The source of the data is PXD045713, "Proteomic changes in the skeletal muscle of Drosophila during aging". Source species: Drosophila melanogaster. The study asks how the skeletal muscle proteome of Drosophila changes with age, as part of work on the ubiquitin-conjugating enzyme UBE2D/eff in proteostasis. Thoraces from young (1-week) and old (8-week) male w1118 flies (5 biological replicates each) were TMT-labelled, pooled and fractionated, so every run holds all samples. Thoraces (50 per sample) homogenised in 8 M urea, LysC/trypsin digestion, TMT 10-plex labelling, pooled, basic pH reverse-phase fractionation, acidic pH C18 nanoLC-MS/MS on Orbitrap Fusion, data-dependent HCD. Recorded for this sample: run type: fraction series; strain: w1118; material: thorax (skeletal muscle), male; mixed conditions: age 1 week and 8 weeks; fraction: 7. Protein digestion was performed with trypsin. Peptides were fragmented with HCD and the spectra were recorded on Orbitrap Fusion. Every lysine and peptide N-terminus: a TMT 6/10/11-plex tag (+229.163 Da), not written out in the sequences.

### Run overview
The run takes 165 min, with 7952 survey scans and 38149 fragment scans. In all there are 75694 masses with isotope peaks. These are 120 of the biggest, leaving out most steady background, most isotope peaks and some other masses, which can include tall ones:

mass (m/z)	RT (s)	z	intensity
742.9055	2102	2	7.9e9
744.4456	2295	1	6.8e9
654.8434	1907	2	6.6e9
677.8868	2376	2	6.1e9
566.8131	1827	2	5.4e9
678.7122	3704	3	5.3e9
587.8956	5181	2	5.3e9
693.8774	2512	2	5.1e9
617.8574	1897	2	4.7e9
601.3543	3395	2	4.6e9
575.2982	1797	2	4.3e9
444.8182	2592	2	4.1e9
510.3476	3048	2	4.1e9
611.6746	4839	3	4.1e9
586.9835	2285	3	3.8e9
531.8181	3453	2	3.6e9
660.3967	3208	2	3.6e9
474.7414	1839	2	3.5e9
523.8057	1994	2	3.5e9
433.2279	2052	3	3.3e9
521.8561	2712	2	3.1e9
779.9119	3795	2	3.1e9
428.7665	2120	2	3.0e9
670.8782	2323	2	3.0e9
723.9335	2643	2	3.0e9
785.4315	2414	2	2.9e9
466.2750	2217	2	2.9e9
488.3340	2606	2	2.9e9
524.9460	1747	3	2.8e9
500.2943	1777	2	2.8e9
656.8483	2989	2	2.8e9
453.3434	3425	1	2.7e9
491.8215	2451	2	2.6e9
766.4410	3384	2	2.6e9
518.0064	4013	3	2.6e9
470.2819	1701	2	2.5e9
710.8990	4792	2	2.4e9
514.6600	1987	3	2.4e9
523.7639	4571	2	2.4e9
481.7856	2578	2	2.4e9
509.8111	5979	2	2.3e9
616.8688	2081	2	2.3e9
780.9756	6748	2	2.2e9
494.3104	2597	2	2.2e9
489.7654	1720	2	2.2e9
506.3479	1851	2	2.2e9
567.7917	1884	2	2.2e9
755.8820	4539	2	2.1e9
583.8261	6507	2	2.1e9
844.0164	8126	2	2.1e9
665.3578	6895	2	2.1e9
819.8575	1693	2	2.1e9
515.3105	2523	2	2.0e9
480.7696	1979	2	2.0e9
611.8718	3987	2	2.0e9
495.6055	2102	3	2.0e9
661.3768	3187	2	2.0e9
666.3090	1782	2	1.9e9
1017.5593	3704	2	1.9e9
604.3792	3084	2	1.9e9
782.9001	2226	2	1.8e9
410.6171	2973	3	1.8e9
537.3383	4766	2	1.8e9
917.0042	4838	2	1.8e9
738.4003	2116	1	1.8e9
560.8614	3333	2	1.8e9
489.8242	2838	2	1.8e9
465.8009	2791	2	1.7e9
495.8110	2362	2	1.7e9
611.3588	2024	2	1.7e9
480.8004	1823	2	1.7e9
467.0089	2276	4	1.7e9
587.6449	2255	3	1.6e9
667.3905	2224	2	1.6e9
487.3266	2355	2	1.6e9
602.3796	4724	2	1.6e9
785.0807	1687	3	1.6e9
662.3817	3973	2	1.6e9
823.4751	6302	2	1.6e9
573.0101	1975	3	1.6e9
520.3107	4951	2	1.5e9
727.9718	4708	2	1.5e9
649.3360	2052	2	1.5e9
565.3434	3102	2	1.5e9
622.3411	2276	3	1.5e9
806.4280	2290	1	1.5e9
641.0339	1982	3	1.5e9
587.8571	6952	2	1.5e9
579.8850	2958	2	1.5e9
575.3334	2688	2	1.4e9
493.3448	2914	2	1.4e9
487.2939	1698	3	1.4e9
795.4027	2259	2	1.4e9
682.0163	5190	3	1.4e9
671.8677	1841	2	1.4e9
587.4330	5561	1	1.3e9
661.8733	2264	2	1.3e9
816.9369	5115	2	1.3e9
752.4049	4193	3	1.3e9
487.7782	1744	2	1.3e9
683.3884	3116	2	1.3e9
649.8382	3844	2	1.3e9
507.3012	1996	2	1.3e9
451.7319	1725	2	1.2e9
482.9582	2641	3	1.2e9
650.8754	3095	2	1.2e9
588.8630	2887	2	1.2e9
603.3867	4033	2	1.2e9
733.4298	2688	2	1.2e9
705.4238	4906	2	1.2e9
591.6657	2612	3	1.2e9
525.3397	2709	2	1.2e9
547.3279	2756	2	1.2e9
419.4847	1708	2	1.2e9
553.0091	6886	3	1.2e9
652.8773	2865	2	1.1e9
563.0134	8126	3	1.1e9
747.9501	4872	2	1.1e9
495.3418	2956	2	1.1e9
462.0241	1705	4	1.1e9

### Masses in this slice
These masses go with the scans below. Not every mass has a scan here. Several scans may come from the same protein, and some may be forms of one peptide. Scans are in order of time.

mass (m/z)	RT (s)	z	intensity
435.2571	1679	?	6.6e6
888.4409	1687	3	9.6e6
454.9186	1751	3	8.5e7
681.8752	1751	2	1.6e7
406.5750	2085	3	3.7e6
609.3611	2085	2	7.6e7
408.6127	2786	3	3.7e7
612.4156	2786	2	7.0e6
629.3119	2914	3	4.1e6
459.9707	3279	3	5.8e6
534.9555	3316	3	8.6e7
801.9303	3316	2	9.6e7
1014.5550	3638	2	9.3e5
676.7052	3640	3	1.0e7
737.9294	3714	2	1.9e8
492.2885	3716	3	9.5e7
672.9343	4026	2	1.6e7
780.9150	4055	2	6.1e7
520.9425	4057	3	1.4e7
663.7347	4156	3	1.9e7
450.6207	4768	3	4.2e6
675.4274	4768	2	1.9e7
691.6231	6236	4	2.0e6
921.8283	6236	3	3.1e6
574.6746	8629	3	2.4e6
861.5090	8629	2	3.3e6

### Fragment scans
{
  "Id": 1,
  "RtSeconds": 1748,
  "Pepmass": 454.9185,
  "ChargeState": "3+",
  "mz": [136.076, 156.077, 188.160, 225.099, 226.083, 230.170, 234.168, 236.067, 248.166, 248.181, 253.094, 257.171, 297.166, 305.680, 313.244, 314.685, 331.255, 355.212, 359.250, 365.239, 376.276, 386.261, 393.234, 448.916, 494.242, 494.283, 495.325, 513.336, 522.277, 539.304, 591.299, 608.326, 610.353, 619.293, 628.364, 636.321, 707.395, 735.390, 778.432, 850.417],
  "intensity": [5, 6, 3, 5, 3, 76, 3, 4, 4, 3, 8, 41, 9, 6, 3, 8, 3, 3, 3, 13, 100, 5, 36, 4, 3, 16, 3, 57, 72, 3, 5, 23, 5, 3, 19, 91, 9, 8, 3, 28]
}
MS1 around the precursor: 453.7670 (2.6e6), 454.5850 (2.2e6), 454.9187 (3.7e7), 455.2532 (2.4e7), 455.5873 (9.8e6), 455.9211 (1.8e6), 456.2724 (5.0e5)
Assignments: 376.276 = y1 +K, 513.336 = y2 +H, 257.171 = y2++, 628.364 = y3 +D, 314.685 = y3++, 393.234 = b1 +Y, 522.277 = b2 +E, 636.321 = b3 +N, 735.390 = b4 +V, 850.417 = b5 +D, 494.242 = b6++ +H, 359.250 = y1-NH3, 495.325 = y2-H2O, 610.353 = y3-H2O, 305.680 = y3-H2O++, 355.212 = y4-H2O++, 619.293 = b3-NH3, 365.239 = a1, 494.283 = a2, 608.326 = a3, 707.395 = a4, 448.916 = precursor-H2O+++, 225.099 = internal DH-CO, 253.094 = internal DH, 136.076 = imm(Y), 230.170 = tag ion
Matches: {"YENVDHK": 0.99}

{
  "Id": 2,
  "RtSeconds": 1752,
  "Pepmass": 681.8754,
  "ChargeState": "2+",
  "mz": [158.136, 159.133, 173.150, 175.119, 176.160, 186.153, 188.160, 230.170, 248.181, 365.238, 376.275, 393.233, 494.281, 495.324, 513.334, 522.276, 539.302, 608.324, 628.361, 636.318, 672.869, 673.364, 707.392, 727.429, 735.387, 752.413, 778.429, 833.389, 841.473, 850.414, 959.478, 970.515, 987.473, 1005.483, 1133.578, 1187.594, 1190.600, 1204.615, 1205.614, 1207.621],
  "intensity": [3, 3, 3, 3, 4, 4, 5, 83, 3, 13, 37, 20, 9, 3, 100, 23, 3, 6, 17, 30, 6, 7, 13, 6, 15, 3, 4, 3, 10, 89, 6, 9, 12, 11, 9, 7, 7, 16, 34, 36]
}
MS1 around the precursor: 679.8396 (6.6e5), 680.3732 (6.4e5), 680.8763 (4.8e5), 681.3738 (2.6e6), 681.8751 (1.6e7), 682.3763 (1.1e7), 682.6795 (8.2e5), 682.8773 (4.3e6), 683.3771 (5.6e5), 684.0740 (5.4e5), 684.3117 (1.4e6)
Same neutral mass as scan 1, at another charge and at about the same time. The peaks in common include that scan's b1, b2, b3, b4, b5, y1, y2 and y3.
Assignments: 376.275 = y1 +K, 513.334 = y2 +H, 628.361 = y3 +D, 727.429 = y4 +V, 841.473 = y5 +N, 970.515 = y6 +E, 393.233 = b1 +Y, 522.276 = b2 +E, 636.318 = b3 +N, 735.387 = b4 +V, 850.414 = b5 +D, 987.473 = b6 +H, 495.324 = y2-H2O, 833.389 = b5-NH3, 365.238 = a1, 494.281 = a2, 608.324 = a3, 707.392 = a4, 959.478 = a6, 672.869 = precursor-H2O++, 673.364 = precursor-NH3++, 230.170 = tag ion
Matches: {"YENVDHK": 0.99}

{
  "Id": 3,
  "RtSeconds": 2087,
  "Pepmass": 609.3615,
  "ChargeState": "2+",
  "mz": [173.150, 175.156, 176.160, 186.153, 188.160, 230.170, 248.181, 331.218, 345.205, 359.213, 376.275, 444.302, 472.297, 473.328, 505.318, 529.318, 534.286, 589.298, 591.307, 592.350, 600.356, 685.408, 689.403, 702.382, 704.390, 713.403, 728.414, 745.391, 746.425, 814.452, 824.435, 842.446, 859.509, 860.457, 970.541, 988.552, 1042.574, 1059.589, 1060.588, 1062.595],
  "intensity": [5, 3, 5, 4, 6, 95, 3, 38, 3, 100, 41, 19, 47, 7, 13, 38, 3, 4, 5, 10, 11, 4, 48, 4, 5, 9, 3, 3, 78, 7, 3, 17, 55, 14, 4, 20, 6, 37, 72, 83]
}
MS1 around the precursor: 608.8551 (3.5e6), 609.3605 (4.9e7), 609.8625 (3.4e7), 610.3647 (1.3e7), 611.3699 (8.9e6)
Assignments: 376.275 = y1 +K, 505.318 = y2 +E, 592.350 = y3 +S, 689.403 = y4 +P, 345.205 = y4++, 746.425 = y5 +G, 859.509 = y6 +L, 359.213 = b1 +E, 472.297 = b2 +L, 529.318 = b3 +G, 713.403 = b5 +PS, 842.446 = b6 +E, 728.414 = y5-H2O, 824.435 = b6-H2O, 331.218 = a1, 444.302 = a2, 685.408 = a5, 814.452 = a6, 600.356 = precursor-H2O++, 230.170 = tag ion
Matches: {"ELGPSEK": 0.99}

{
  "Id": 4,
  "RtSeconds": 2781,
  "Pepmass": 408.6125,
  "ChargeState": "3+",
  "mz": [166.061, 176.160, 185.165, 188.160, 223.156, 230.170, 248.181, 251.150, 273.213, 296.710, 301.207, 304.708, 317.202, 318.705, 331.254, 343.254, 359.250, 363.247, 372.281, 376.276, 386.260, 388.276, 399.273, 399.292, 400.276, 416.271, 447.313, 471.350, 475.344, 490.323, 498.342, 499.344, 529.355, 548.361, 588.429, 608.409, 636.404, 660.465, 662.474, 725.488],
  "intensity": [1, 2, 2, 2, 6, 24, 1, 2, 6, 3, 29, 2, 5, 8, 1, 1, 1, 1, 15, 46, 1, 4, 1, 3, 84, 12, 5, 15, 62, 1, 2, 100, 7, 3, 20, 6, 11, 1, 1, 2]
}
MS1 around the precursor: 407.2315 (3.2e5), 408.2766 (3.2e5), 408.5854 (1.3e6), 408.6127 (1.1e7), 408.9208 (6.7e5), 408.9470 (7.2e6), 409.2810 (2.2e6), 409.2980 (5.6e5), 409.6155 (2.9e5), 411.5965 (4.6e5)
Assignments: 376.276 = y1 +K, 475.344 = y2 +V, 588.429 = y3 +I, 725.488 = y4 +H, 363.247 = y4++, 301.207 = b1 +A, 400.276 = b2 +V, 499.344 = b3 +V, 636.404 = b4 +H, 318.705 = b4++, 359.250 = y1-NH3, 273.213 = a1, 372.281 = a2, 471.350 = a3, 608.409 = a4, 223.156 = internal HI-CO, 251.150 = internal HI, 230.170 = tag ion
Matches: {"AVVHIVK": 0.99}

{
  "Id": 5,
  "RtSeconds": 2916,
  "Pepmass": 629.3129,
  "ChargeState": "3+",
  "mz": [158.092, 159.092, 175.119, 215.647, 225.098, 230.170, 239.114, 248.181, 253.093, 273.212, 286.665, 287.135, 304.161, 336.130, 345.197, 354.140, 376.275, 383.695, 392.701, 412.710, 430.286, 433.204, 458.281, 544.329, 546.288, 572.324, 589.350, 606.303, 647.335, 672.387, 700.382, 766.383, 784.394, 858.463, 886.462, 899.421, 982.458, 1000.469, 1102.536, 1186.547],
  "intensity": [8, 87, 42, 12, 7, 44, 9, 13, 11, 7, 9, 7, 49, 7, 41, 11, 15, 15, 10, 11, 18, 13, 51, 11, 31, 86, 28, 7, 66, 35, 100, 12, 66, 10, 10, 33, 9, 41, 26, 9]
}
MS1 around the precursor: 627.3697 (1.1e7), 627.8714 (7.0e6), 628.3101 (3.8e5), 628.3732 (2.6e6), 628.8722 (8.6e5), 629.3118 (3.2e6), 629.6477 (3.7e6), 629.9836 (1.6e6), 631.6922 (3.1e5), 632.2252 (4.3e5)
Assignments: 175.119 = y1 +R, 304.161 = y2 +E, 433.204 = y3 +E, 546.288 = y4 +I, 647.335 = y5 +T, 784.394 = y6 +H, 392.701 = y6++, 899.421 = y7 +D, 1000.469 = y8 +T, 1186.547 = y9 +W, 345.197 = b1 +D, 458.281 = b2 +I, 572.324 = b3 +N, 700.382 = b4 +Q, 886.462 = b5 +W, 1102.536 = b7 +TD, 158.092 = y1-NH3, 287.135 = y2-NH3, 766.383 = y6-H2O, 383.695 = y6-H2O++, 982.458 = y8-H2O, 430.286 = a2, 544.329 = a3, 672.387 = a4, 858.463 = a5, 225.098 = internal DH-CO, 239.114 = internal HT, 253.093 = internal DH, 336.130 = internal TDH-H2O, 354.140 = internal TDH, 159.092 = imm(W), 230.170 = tag ion
Matches: {"DINQWTDHTIEER": 0.99}

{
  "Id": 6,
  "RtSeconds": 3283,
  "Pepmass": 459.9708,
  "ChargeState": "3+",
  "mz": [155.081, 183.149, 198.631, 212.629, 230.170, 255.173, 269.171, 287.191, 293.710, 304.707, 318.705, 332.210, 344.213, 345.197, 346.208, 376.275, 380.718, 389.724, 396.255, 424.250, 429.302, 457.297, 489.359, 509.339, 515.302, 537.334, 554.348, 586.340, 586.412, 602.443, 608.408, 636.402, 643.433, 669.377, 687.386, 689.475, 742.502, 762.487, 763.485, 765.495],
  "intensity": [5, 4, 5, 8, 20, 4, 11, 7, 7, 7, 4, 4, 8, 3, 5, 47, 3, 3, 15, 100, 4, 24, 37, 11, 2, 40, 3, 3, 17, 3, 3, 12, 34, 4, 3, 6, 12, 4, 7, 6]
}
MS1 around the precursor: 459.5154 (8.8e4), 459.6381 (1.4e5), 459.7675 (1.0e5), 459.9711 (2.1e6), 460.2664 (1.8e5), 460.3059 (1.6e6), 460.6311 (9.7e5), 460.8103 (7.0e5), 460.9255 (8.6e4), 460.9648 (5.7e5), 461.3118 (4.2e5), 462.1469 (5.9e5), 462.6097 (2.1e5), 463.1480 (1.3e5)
Assignments: 376.275 = y1 +K, 489.359 = y2 +L, 586.412 = y3 +P, 293.710 = y3++, 643.433 = y4 +G, 742.502 = y5 +V, 287.191 = b1 +G, 424.250 = b2 +H, 212.629 = b2++, 537.334 = b3 +I, 269.171 = b3++, 636.402 = b4 +V, 318.705 = b4++, 396.255 = a2, 509.339 = a3, 608.408 = a4, 155.081 = internal GP, 230.170 = tag ion
Matches: {"GHIVVGPLK": 0.99}

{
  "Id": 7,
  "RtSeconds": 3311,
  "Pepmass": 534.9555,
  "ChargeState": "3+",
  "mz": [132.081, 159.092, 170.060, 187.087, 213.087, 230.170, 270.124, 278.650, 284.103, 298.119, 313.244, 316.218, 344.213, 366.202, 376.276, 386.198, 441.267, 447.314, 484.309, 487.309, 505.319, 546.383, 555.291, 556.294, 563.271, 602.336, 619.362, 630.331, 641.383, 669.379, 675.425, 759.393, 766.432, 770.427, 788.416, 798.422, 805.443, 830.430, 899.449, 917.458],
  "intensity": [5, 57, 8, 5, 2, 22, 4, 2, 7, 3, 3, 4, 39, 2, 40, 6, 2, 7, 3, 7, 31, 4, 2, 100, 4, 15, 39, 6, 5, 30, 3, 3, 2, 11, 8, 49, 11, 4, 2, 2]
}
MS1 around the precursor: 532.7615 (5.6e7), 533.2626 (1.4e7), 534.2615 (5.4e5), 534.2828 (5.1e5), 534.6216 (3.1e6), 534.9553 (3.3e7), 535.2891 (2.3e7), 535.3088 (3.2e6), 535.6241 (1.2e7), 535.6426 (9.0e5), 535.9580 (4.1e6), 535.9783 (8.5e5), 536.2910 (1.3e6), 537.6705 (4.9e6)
Assignments: 376.276 = y1 +K, 505.319 = y2 +E, 619.362 = y3 +N, 805.443 = y4 +W, 630.331 = y8++, 344.213 = b1 +N, 441.267 = b2 +P, 556.294 = b3 +D, 669.379 = b4 +I, 798.422 = b5 +E, 487.309 = y2-H2O, 602.336 = y3-NH3, 788.416 = y4-NH3, 917.458 = y5-NH3, 316.218 = a1, 641.383 = a4, 770.427 = a5, 213.087 = internal PD, 159.092 = imm(W), 230.170 = tag ion
Matches: {"NPDIEWNEK": 0.99}

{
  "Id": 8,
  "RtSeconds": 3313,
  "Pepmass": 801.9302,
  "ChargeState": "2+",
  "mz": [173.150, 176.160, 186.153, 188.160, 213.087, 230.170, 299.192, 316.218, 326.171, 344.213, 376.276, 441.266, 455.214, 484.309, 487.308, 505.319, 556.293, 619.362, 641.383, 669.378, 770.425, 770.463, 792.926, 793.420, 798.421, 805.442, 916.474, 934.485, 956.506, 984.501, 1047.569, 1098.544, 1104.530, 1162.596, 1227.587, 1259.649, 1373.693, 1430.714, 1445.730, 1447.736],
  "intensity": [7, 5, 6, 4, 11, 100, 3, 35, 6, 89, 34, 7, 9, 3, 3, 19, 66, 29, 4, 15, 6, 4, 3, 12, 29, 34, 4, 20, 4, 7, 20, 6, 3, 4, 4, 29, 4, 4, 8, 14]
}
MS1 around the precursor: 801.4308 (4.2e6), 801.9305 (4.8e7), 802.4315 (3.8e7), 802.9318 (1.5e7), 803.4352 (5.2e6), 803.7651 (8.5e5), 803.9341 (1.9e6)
Same neutral mass as scan 7, in a different charge state and at about the same time. Shared peaks include scan 7's b2, b3, b4, b5, y1, y2, y3 and y4.
Assignments: 376.276 = y1 +K, 505.319 = y2 +E, 619.362 = y3 +N, 805.442 = y4 +W, 934.485 = y5 +E, 1047.569 = y6 +I, 1162.596 = y7 +D, 1259.649 = y8 +P, 344.213 = b1 +N, 441.266 = b2 +P, 556.293 = b3 +D, 669.378 = b4 +I, 798.421 = b5 +E, 984.501 = b6 +W, 1098.544 = b7 +N, 1227.587 = b8 +E, 487.308 = y2-H2O, 916.474 = y5-H2O, 316.218 = a1, 641.383 = a4, 770.425 = a5, 956.506 = a6, 792.926 = precursor-H2O++, 793.420 = precursor-NH3++, 213.087 = internal PD, 326.171 = internal PDI, 455.214 = internal PDIE, 230.170 = tag ion
Matches: {"NPDIEWNEK": 0.99}

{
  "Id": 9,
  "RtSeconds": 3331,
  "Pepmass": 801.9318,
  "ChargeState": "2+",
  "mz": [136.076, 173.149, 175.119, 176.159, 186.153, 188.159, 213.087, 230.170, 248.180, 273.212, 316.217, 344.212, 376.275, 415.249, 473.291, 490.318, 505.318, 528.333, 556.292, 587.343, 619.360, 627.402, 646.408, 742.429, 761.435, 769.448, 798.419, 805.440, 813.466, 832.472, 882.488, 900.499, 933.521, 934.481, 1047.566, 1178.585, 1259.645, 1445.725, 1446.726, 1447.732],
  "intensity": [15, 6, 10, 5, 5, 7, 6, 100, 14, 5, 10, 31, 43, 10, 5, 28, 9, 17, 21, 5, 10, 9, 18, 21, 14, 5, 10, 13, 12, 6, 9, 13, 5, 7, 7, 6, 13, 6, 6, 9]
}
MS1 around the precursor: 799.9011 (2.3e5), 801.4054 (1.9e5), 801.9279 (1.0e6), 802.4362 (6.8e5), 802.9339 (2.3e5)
Same precursor as scan 8 and at about the same time. The peaks in common include that scan's b5, y1, y2, y3, y4, y5, y6 and y8.
Assignments: 376.275 = y1 +K, 505.318 = y2 +E, 619.360 = y3 +N, 805.440 = y4 +W, 934.481 = y5 +E, 1047.566 = y6 +I, 1259.645 = y8 +PD, 344.212 = b1 +N, 556.292 = b3 +PD, 798.419 = b5 +IE, 316.217 = a1, 230.170 = tag ion
Matches: {"NPDIEWNEK": 0.99}

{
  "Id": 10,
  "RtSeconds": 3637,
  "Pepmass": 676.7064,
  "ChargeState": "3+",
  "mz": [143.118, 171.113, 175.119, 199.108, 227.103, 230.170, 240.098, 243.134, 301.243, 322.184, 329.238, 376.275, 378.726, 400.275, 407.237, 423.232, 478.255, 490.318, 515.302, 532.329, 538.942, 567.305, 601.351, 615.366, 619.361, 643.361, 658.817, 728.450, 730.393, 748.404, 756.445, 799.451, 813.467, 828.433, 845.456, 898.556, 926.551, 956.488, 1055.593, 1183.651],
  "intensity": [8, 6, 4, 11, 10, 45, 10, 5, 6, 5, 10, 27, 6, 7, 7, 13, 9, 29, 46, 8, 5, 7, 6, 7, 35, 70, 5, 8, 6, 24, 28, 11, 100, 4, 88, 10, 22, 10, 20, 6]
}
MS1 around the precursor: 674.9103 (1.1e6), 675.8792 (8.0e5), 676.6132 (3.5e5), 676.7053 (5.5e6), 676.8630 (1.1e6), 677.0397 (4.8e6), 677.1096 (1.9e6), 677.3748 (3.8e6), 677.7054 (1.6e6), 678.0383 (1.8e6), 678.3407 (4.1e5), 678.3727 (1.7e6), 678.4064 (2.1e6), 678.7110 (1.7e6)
Assignments: 376.275 = y1 +K, 490.318 = y2 +N, 619.361 = y3 +E, 748.404 = y4 +E, 845.456 = y5 +P, 423.232 = y5++, 329.238 = b1 +V, 400.275 = b2 +A, 515.302 = b3 +D, 643.361 = b4 +Q, 756.445 = b5 +L, 813.467 = b6 +G, 926.551 = b7 +L, 1055.593 = b8 +E, 1183.651 = b9 +Q, 601.351 = y3-H2O, 730.393 = y4-H2O, 828.433 = y5-NH3, 956.488 = y6-NH3, 478.255 = y6-H2O++, 301.243 = a1, 615.366 = a4, 728.450 = a5, 898.556 = a7, 143.118 = internal LG-CO, 171.113 = internal LG, 199.108 = internal PE-CO, 227.103 = internal PE, 243.134 = internal LE, 230.170 = tag ion
Matches: {"VADQLGLEQPEENK": 0.99}

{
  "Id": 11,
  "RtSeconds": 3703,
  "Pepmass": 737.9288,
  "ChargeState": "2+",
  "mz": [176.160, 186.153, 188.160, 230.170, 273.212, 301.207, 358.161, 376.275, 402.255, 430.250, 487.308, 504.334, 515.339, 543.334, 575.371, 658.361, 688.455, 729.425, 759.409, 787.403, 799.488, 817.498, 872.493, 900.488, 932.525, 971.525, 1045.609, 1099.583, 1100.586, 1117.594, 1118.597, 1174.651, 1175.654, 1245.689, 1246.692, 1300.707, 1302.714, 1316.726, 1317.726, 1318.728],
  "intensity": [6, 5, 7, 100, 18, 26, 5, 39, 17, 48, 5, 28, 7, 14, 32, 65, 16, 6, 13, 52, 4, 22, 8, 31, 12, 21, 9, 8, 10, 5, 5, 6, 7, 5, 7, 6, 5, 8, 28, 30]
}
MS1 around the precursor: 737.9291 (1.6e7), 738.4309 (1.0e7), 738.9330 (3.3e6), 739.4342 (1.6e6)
Assignments: 376.275 = y1 +K, 504.334 = y2 +Q, 575.371 = y3 +A, 688.455 = y4 +L, 817.498 = y5 +E, 932.525 = y6 +D, 1045.609 = y7 +L, 1174.651 = y8 +E, 301.207 = b1 +A, 430.250 = b2 +E, 543.334 = b3 +L, 658.361 = b4 +D, 787.403 = b5 +E, 900.488 = b6 +L, 971.525 = b7 +A, 1099.583 = b8 +Q, 487.308 = y2-NH3, 799.488 = y5-H2O, 273.212 = a1, 402.255 = a2, 515.339 = a3, 759.409 = a5, 872.493 = a6, 358.161 = internal ELD, 230.170 = tag ion, 1100.586 = b8 13C, 1175.654 = y8 13C
Matches: {"AELDELAQK": 0.99}

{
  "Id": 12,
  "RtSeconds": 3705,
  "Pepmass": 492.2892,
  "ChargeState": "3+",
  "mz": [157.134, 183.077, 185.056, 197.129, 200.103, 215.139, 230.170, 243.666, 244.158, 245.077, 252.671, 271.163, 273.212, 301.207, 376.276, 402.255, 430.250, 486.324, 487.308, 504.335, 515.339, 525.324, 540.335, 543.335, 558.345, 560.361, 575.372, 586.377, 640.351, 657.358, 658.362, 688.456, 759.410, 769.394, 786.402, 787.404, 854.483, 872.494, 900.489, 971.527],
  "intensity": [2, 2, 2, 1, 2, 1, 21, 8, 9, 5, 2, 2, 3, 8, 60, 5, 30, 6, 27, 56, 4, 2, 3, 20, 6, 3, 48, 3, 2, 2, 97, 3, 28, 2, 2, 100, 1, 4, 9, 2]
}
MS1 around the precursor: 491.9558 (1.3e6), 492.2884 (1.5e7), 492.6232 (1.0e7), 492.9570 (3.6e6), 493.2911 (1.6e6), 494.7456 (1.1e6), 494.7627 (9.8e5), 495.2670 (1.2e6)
Same neutral mass as scan 11, in a different charge state and at about the same time. The peaks in common include that scan's b4, b5, b6, b7, y1, y2, y3 and y4.
Assignments: 376.276 = y1 +K, 504.335 = y2 +Q, 252.671 = y2++, 575.372 = y3 +A, 688.456 = y4 +L, 301.207 = b1 +A, 430.250 = b2 +E, 543.335 = b3 +L, 658.362 = b4 +D, 787.404 = b5 +E, 900.489 = b6 +L, 971.527 = b7 +A, 486.324 = y2-H2O, 487.308 = y2-NH3, 244.158 = y2-NH3++, 558.345 = y3-NH3, 525.324 = b3-H2O, 640.351 = b4-H2O, 769.394 = b5-H2O, 273.212 = a1, 402.255 = a2, 515.339 = a3, 759.410 = a5, 872.494 = a6, 200.103 = internal AQ, 245.077 = internal DE, 230.170 = tag ion
Matches: {"AELDELAQK": 0.99}

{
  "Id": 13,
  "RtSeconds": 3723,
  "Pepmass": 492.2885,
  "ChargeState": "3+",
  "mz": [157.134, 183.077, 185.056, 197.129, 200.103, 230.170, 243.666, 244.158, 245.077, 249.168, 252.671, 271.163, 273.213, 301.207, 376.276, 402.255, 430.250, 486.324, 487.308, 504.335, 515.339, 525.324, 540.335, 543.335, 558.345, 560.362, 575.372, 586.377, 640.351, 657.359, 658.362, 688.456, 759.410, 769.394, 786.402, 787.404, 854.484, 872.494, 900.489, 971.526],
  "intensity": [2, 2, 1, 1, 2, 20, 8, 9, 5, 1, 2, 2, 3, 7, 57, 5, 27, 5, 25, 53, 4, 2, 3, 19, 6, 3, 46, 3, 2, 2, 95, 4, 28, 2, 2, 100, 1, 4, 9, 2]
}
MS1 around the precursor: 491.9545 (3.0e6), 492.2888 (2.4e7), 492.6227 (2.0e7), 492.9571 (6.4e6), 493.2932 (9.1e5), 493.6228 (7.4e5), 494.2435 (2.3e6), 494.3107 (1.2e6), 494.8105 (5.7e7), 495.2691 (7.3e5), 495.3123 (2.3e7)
The same neutral mass as scan 11, in a different charge state and at about the same time. The peaks in common include that scan's b4, b5, b6, b7, y1, y2, y3 and y4.
Assignments: 376.276 = y1 +K, 504.335 = y2 +Q, 252.671 = y2++, 575.372 = y3 +A, 688.456 = y4 +L, 301.207 = b1 +A, 430.250 = b2 +E, 543.335 = b3 +L, 658.362 = b4 +D, 787.404 = b5 +E, 900.489 = b6 +L, 971.526 = b7 +A, 486.324 = y2-H2O, 487.308 = y2-NH3, 244.158 = y2-NH3++, 558.345 = y3-NH3, 525.324 = b3-H2O, 640.351 = b4-H2O, 769.394 = b5-H2O, 273.213 = a1, 402.255 = a2, 515.339 = a3, 759.410 = a5, 872.494 = a6, 200.103 = internal AQ, 245.077 = internal DE, 230.170 = tag ion
Matches: {"AELDELAQK": 0.99}

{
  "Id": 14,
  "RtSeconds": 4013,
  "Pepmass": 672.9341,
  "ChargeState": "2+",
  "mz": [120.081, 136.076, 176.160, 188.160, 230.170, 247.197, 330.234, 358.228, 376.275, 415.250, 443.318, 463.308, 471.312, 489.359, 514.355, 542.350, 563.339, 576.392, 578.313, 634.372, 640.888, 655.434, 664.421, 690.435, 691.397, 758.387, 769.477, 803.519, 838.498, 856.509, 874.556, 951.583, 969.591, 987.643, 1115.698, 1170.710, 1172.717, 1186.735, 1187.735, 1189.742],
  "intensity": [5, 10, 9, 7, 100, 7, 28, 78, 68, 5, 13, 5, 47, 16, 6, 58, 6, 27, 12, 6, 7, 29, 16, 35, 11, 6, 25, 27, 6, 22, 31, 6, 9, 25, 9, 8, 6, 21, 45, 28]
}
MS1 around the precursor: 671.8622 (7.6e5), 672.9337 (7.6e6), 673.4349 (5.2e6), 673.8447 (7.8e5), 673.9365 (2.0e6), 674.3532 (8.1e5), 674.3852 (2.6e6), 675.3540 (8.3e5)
Assignments: 376.275 = y1 +K, 489.359 = y2 +I, 576.392 = y3 +S, 690.435 = y4 +N, 803.519 = y5 +L, 874.556 = y6 +A, 987.643 = y7 +L, 358.228 = b1 +Q, 471.312 = b2 +L, 542.350 = b3 +A, 655.434 = b4 +L, 769.477 = b5 +N, 856.509 = b6 +S, 969.591 = b7 +I, 838.498 = b6-H2O, 951.583 = b7-H2O, 330.234 = a1, 443.318 = a2, 514.355 = a3, 664.421 = precursor-NH3++, 230.170 = tag ion
Matches: {"QLALNSIK": 0.99}

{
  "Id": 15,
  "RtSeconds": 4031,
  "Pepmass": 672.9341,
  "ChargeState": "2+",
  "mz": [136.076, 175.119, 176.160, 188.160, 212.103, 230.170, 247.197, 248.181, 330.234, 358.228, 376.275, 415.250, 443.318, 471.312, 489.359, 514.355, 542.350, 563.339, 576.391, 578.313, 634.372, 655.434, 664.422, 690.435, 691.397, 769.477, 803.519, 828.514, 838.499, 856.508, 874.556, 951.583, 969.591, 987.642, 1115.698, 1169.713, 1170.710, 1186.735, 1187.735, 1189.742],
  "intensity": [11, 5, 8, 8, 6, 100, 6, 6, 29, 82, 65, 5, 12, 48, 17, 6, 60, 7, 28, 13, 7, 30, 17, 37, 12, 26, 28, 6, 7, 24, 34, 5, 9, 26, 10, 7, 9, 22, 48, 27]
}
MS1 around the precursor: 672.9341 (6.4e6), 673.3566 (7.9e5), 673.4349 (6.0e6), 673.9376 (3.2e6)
The same precursor as scan 14 and at about the same time. The peaks in common include scan 14's b7, y1, y2, y3, y4, y5, y6 and y7.
Assignments: 376.275 = y1 +K, 489.359 = y2 +I, 576.391 = y3 +S, 690.435 = y4 +N, 803.519 = y5 +L, 874.556 = y6 +A, 987.642 = y7 +L, 358.228 = b1 +Q, 471.312 = b2 +L, 542.350 = b3 +A, 655.434 = b4 +L, 769.477 = b5 +N, 856.508 = b6 +S, 969.591 = b7 +I, 838.499 = b6-H2O, 951.583 = b7-H2O, 330.234 = a1, 443.318 = a2, 514.355 = a3, 828.514 = a6, 664.422 = precursor-NH3++, 230.170 = tag ion
Matches: {"QLALNSIK": 0.99}

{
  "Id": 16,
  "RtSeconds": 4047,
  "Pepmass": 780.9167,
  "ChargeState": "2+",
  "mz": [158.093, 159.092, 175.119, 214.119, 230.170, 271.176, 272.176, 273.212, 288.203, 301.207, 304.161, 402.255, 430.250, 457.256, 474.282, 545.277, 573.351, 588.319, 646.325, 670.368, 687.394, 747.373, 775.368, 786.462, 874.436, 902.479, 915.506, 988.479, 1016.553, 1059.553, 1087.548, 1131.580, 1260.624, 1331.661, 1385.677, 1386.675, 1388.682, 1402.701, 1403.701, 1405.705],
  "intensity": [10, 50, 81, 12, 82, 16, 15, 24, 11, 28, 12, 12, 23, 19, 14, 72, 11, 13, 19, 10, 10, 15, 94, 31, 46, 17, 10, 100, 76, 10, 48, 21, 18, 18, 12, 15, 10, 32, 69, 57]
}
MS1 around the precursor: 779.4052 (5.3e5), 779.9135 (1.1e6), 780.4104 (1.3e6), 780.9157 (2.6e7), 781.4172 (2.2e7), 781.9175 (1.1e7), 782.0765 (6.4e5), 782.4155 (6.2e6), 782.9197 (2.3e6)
Assignments: 175.119 = y1 +R, 288.203 = y2 +I, 474.282 = y3 +W, 573.351 = y4 +V, 687.394 = y5 +N, 786.462 = y6 +V, 915.506 = y7 +E, 1016.553 = y8 +T, 1131.580 = y9 +D, 1260.624 = y10 +E, 301.207 = b1 +A, 430.250 = b2 +E, 545.277 = b3 +D, 646.325 = b4 +T, 775.368 = b5 +E, 874.436 = b6 +V, 988.479 = b7 +N, 1087.548 = b8 +V, 158.093 = y1-NH3, 271.176 = y2-NH3, 457.256 = y3-NH3, 670.368 = y5-NH3, 273.212 = a1, 402.255 = a2, 747.373 = a5, 1059.553 = a8, 214.119 = internal VN, 159.092 = imm(W), 230.170 = tag ion
Matches: {"AEDTEVNVWIR": 0.99}

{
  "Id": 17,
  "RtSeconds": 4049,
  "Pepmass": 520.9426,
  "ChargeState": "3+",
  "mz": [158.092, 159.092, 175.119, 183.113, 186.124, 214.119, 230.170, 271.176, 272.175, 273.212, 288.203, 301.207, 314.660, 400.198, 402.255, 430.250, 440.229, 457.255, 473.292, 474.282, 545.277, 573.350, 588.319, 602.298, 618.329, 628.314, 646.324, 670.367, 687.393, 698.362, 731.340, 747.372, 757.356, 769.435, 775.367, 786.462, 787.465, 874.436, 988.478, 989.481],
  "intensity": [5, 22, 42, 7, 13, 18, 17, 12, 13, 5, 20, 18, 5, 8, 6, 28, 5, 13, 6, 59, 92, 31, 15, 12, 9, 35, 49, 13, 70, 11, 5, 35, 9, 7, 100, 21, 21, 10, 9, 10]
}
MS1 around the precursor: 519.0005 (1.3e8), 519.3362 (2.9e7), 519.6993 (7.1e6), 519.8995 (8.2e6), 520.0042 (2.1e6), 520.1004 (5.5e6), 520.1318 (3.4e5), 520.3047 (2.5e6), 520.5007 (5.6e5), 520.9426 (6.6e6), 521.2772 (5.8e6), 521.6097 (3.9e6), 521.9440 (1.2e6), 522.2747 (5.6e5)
The same neutral mass as scan 16, at another charge and at about the same time. Shared peaks include that scan's b6, b7, y1, y2, y3, y4, y5 and y6.
Assignments: 175.119 = y1 +R, 288.203 = y2 +I, 474.282 = y3 +W, 573.350 = y4 +V, 687.393 = y5 +N, 786.462 = y6 +V, 301.207 = b1 +A, 430.250 = b2 +E, 545.277 = b3 +D, 646.324 = b4 +T, 775.367 = b5 +E, 874.436 = b6 +V, 988.478 = b7 +N, 158.092 = y1-NH3, 271.176 = y2-NH3, 457.255 = y3-NH3, 670.367 = y5-NH3, 769.435 = y6-NH3, 628.314 = b4-H2O, 757.356 = b5-H2O, 273.212 = a1, 402.255 = a2, 618.329 = a4, 747.372 = a5, 186.124 = internal VN-CO, 214.119 = internal VN, 400.198 = internal NVW, 159.092 = imm(W), 230.170 = tag ion, 787.465 = y6 13C, 989.481 = b7 13C
Matches: {"AEDTEVNVWIR": 0.90}

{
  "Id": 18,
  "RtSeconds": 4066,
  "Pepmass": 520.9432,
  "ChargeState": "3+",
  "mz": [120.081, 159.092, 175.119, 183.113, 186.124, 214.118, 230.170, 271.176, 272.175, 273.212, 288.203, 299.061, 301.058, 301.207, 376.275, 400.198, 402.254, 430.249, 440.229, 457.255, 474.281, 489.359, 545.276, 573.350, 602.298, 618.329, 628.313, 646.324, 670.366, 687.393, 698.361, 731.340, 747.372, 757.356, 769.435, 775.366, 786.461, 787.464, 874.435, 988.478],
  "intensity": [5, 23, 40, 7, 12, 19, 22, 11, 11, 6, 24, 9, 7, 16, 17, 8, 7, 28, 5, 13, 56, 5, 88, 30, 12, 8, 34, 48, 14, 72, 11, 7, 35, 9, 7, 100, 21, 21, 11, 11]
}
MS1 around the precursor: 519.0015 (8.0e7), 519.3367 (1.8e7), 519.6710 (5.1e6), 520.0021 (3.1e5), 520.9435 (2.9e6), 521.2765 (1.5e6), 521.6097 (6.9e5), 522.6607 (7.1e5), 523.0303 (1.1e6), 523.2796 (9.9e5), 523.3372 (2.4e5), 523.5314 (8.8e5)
Same precursor as scan 17 and at about the same time. Shared peaks include that scan's b6, b7, y1, y2, y3, y4, y5 and y6.
Assignments: 175.119 = y1 +R, 288.203 = y2 +I, 474.281 = y3 +W, 573.350 = y4 +V, 687.393 = y5 +N, 786.461 = y6 +V, 301.207 = b1 +A, 430.249 = b2 +E, 545.276 = b3 +D, 646.324 = b4 +T, 775.366 = b5 +E, 874.435 = b6 +V, 988.478 = b7 +N, 271.176 = y2-NH3, 457.255 = y3-NH3, 670.366 = y5-NH3, 769.435 = y6-NH3, 628.313 = b4-H2O, 757.356 = b5-H2O, 273.212 = a1, 402.254 = a2, 618.329 = a4, 747.372 = a5, 186.124 = internal VN-CO, 214.118 = internal VN, 400.198 = internal NVW, 159.092 = imm(W), 230.170 = tag ion, 787.464 = y6 13C
Matches: {"AEDTEVNVWIR": 0.99}

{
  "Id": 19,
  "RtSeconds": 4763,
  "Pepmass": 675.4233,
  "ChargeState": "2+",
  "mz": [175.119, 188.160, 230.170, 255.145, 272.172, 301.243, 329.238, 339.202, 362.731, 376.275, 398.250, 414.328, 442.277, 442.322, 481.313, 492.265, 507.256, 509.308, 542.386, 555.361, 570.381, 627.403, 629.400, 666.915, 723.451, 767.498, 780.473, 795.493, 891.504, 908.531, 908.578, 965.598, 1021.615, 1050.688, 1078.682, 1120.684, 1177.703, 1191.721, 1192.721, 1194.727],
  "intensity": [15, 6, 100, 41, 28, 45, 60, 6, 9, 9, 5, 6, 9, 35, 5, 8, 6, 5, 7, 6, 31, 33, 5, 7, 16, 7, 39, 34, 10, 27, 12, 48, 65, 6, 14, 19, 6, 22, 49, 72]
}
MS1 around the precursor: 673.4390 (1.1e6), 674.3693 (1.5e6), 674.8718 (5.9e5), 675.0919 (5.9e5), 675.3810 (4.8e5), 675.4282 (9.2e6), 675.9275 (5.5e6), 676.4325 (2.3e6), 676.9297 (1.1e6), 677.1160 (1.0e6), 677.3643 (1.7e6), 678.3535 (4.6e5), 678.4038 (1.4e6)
Assignments: 175.119 = y1 +R, 272.172 = y2 +P, 442.277 = y4 +GI, 555.361 = y5 +L, 723.451 = y7 +PA, 780.473 = y8 +G, 908.531 = y9 +Q, 1021.615 = y10 +L, 329.238 = b1 +V, 442.322 = b2 +L, 570.381 = b3 +Q, 627.403 = b4 +G, 795.493 = b6 +PA, 908.578 = b7 +L, 965.598 = b8 +G, 1078.682 = b9 +I, 255.145 = y2-NH3, 891.504 = y9-NH3, 301.243 = a1, 414.328 = a2, 542.386 = a3, 767.498 = a6, 1050.688 = a9, 666.915 = precursor-NH3++, 339.202 = internal GPAL, 230.170 = tag ion
Matches: {"VLQGPALGIPR": 0.90}

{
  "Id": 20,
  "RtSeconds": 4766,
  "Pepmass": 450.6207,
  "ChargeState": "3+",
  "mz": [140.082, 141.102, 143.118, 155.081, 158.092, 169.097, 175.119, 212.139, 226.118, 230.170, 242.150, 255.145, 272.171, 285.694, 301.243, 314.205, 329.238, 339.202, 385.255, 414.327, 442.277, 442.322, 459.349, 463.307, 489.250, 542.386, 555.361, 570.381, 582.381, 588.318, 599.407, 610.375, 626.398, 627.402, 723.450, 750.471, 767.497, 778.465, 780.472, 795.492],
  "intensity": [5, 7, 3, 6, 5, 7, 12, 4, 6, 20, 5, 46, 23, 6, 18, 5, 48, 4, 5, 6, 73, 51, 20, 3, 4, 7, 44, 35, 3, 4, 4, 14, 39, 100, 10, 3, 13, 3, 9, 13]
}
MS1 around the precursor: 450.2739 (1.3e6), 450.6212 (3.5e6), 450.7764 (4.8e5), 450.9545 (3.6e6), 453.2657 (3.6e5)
Same neutral mass as scan 19, at another charge and at about the same time. Recurring here: that scan's b4, b6, y1, y2, y4, y5, y7 and y8.
Assignments: 175.119 = y1 +R, 272.171 = y2 +P, 385.255 = y3 +I, 442.277 = y4 +G, 555.361 = y5 +L, 626.398 = y6 +A, 723.450 = y7 +P, 780.472 = y8 +G, 329.238 = b1 +V, 442.322 = b2 +L, 570.381 = b3 +Q, 627.402 = b4 +G, 795.492 = b6 +PA, 158.092 = y1-NH3, 255.145 = y2-NH3, 610.375 = b4-NH3, 778.465 = b6-NH3, 301.243 = a1, 414.327 = a2, 542.386 = a3, 599.407 = a4, 767.497 = a6, 141.102 = internal PA-CO, 155.081 = internal GP, 169.097 = internal PA, 226.118 = internal GPA, 242.150 = internal LQ, 339.202 = internal GPAL, 230.170 = tag ion
Matches: {"VLQGPALGIPR": 0.99}

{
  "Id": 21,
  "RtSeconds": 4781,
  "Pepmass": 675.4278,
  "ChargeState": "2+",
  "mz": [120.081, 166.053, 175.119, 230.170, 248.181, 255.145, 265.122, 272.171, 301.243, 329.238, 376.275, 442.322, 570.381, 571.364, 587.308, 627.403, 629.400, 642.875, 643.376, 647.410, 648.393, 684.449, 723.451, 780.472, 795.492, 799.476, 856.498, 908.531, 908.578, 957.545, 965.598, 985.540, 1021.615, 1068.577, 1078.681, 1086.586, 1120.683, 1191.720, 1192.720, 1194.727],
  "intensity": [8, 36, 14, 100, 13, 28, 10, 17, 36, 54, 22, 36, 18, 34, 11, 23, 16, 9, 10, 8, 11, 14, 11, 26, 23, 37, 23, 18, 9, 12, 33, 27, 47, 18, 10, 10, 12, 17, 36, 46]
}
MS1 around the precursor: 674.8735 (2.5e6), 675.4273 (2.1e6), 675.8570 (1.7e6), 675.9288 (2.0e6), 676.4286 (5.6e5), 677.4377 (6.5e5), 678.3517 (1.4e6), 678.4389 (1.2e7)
The same neutral mass as scan 20, at another charge and at about the same time. Shared peaks include that scan's b2, b3, b4, b6, y1, y2, y7 and y8.
Assignments: 175.119 = y1 +R, 272.171 = y2 +P, 723.451 = y7, 780.472 = y8 +G, 908.531 = y9 +Q, 1021.615 = y10 +L, 329.238 = b1 +V, 442.322 = b2 +L, 570.381 = b3 +Q, 627.403 = b4 +G, 795.492 = b6 +PA, 908.578 = b7 +L, 965.598 = b8 +G, 1078.681 = b9 +I, 255.145 = y2-NH3, 301.243 = a1, 230.170 = tag ion
Matches: {"VLQGPALGIPR": 0.99}

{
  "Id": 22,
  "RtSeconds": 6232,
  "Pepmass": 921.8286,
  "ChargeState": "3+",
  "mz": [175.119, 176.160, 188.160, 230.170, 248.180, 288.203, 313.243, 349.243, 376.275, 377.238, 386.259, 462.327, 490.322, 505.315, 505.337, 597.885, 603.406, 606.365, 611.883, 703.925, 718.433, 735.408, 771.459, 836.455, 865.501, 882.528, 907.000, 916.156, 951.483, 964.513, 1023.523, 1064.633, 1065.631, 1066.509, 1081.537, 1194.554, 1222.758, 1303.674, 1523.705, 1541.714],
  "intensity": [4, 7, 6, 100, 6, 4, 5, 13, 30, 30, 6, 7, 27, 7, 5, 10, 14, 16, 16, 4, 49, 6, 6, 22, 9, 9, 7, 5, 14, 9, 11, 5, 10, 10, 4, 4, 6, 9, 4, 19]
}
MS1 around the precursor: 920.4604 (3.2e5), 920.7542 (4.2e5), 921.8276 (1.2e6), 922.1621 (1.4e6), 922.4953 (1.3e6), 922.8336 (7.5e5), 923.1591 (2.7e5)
Assignments: 376.275 = y1 +K, 505.315 = y2 +E, 606.365 = y3 +T, 735.408 = y4 +E, 836.455 = y5 +T, 951.483 = y6 +D, 1066.509 = y7 +D, 1541.714 = y11, 1023.523 = y13++ +FK, 377.238 = b1 +F, 490.322 = b2 +L, 603.406 = b3 +I, 718.433 = b4 +D, 865.501 = b5 +F, 1222.758 = b6 +K, 611.883 = b6++, 703.925 = b8++ +PS, 907.000 = b11++ +YQD, 964.513 = b12++ +D, 1523.705 = y11-H2O, 349.243 = a1, 462.327 = a2, 916.156 = precursor-NH3+++, 505.337 = internal FK, 230.170 = tag ion
Matches: {"FLIDFKPSYQDDTETEK": 0.99}

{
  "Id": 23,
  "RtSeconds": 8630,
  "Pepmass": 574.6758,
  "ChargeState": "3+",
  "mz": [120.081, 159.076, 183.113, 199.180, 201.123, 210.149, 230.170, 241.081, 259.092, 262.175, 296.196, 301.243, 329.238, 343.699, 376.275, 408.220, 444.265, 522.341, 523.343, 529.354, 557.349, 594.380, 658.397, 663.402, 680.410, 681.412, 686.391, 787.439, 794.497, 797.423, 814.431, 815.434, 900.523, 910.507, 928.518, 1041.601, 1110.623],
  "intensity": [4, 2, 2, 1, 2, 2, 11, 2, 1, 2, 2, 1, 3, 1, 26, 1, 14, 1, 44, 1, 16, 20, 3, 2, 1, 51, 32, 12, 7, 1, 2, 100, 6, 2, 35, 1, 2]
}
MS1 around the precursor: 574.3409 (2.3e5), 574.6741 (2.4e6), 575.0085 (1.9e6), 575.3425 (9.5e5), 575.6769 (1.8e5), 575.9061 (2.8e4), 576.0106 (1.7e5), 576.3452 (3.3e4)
Assignments: 376.275 = y1 +K, 523.343 = y2 +F, 262.175 = y2++, 594.380 = y3 +A, 681.412 = y4 +S, 794.497 = y5 +I, 329.238 = b1 +V, 444.265 = b2 +D, 557.349 = b3 +L, 686.391 = b4 +E, 815.434 = b5 +E, 928.518 = b6 +L, 1041.601 = b7 +I, 663.402 = y4-H2O, 797.423 = b5-H2O, 910.507 = b6-H2O, 1110.623 = b8-H2O, 301.243 = a1, 529.354 = a3, 658.397 = a4, 787.439 = a5, 900.523 = a6, 159.076 = internal SA, 183.113 = internal IS-H2O, 201.123 = internal IS, 241.081 = internal EE-H2O, 259.092 = internal EE, 120.081 = imm(F), 230.170 = tag ion
Matches: {"VDLEELISAFK": 0.99}

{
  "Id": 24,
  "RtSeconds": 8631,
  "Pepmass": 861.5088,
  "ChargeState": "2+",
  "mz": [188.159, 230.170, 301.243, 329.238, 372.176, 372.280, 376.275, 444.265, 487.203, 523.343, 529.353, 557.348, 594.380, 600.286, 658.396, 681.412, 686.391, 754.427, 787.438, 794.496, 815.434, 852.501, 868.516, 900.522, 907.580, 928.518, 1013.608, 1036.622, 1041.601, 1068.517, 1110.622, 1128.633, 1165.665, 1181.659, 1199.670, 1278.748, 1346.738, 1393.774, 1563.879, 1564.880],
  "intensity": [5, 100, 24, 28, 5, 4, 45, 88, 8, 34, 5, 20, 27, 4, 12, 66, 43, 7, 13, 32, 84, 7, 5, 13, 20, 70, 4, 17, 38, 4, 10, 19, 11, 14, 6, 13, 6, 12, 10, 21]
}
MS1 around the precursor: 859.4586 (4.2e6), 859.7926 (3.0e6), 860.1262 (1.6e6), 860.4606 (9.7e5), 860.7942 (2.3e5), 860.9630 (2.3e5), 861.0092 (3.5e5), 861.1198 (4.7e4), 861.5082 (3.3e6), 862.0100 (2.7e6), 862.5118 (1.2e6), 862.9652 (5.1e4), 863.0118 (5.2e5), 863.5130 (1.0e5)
Same neutral mass as scan 23, at another charge and at about the same time. Shared peaks include scan 23's b5, b6, b7, y1, y2, y3, y4 and y5.
Assignments: 376.275 = y1 +K, 523.343 = y2 +F, 594.380 = y3 +A, 681.412 = y4 +S, 794.496 = y5 +I, 907.580 = y6 +L, 1036.622 = y7 +E, 1165.665 = y8 +E, 1278.748 = y9 +L, 1393.774 = y10 +D, 329.238 = b1 +V, 444.265 = b2 +D, 557.348 = b3 +L, 686.391 = b4 +E, 815.434 = b5 +E, 928.518 = b6 +L, 1041.601 = b7 +I, 1128.633 = b8 +S, 1199.670 = b9 +A, 1346.738 = b10 +F, 1110.622 = b8-H2O, 1181.659 = b9-H2O, 301.243 = a1, 529.353 = a3, 658.396 = a4, 787.438 = a5, 900.522 = a6, 1013.608 = a7, 852.501 = precursor-H2O++, 372.176 = internal LEE, 487.203 = internal DLEE, 230.170 = tag ion
Matches: {"VDLEELISAFK": 0.99}

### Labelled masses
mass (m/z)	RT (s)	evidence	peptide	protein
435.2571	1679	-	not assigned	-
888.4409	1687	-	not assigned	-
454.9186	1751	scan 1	YENVDHK	fax
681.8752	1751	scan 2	YENVDHK	fax
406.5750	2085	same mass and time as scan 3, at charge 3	ELGPSEK	PNPase
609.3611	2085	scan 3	ELGPSEK	PNPase
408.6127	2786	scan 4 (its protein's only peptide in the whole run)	AVVHIVK	RPA1 (rests on one peptide)
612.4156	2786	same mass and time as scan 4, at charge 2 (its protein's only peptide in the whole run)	AVVHIVK	RPA1 (rests on one peptide)
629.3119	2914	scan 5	DINQWTDHTIEER	Cathepsin propeptide inhibitor domain-containing protein (A1Z9I0)
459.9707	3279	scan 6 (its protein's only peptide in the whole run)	GHIVVGPLK	SMC1 (rests on one peptide)
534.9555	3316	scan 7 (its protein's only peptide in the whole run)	NPDIEWNEK	Cyp4g1 (rests on one peptide)
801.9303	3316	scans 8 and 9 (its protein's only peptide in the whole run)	NPDIEWNEK	Cyp4g1 (rests on one peptide)
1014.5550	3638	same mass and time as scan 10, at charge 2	VADQLGLEQPEENK	Mtch
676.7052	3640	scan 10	VADQLGLEQPEENK	Mtch
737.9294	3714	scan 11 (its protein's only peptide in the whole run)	AELDELAQK	NADH-cytochrome b5 reductase (X2JGK6) (rests on one peptide)
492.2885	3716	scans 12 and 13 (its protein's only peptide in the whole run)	AELDELAQK	NADH-cytochrome b5 reductase (X2JGK6) (rests on one peptide)
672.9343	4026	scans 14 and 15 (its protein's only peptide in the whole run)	QLALNSIK	Adgf-D (rests on one peptide)
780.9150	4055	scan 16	AEDTEVNVWIR	Mtch
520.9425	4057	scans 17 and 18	AEDTEVNVWIR	Mtch
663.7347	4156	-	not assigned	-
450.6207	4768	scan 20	VLQGPALGIPR	PNPase
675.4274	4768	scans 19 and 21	VLQGPALGIPR	PNPase
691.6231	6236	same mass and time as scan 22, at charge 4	FLIDFKPSYQDDTETEK	Cathepsin propeptide inhibitor domain-containing protein (A1Z9I0)
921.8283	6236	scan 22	FLIDFKPSYQDDTETEK	Cathepsin propeptide inhibitor domain-containing protein (A1Z9I0)
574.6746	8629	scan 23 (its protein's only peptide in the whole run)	VDLEELISAFK	SCaMC (rests on one peptide)
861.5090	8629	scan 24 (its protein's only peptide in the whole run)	VDLEELISAFK	SCaMC (rests on one peptide)

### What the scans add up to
- Scans 3, 19, 20 and 21: 2 peptides of polyribonucleotide nucleotidyltransferase (PNPase, Q5U1D1). These scans cover residues 117-123 and 750-760 of its 771 residues.
- Scans 5 and 22: 2 peptides of Cathepsin propeptide inhibitor domain-containing protein (Dmel\CG6357, A1Z9I0). These scans cover residues 210-222 and 255-271 of its 439 residues.
- Scans 10, 16, 17 and 18: 2 peptides of LD43650p (Mtch, Q9V3Y4). These scans cover residues 10-20 and 104-117 of its 316 residues.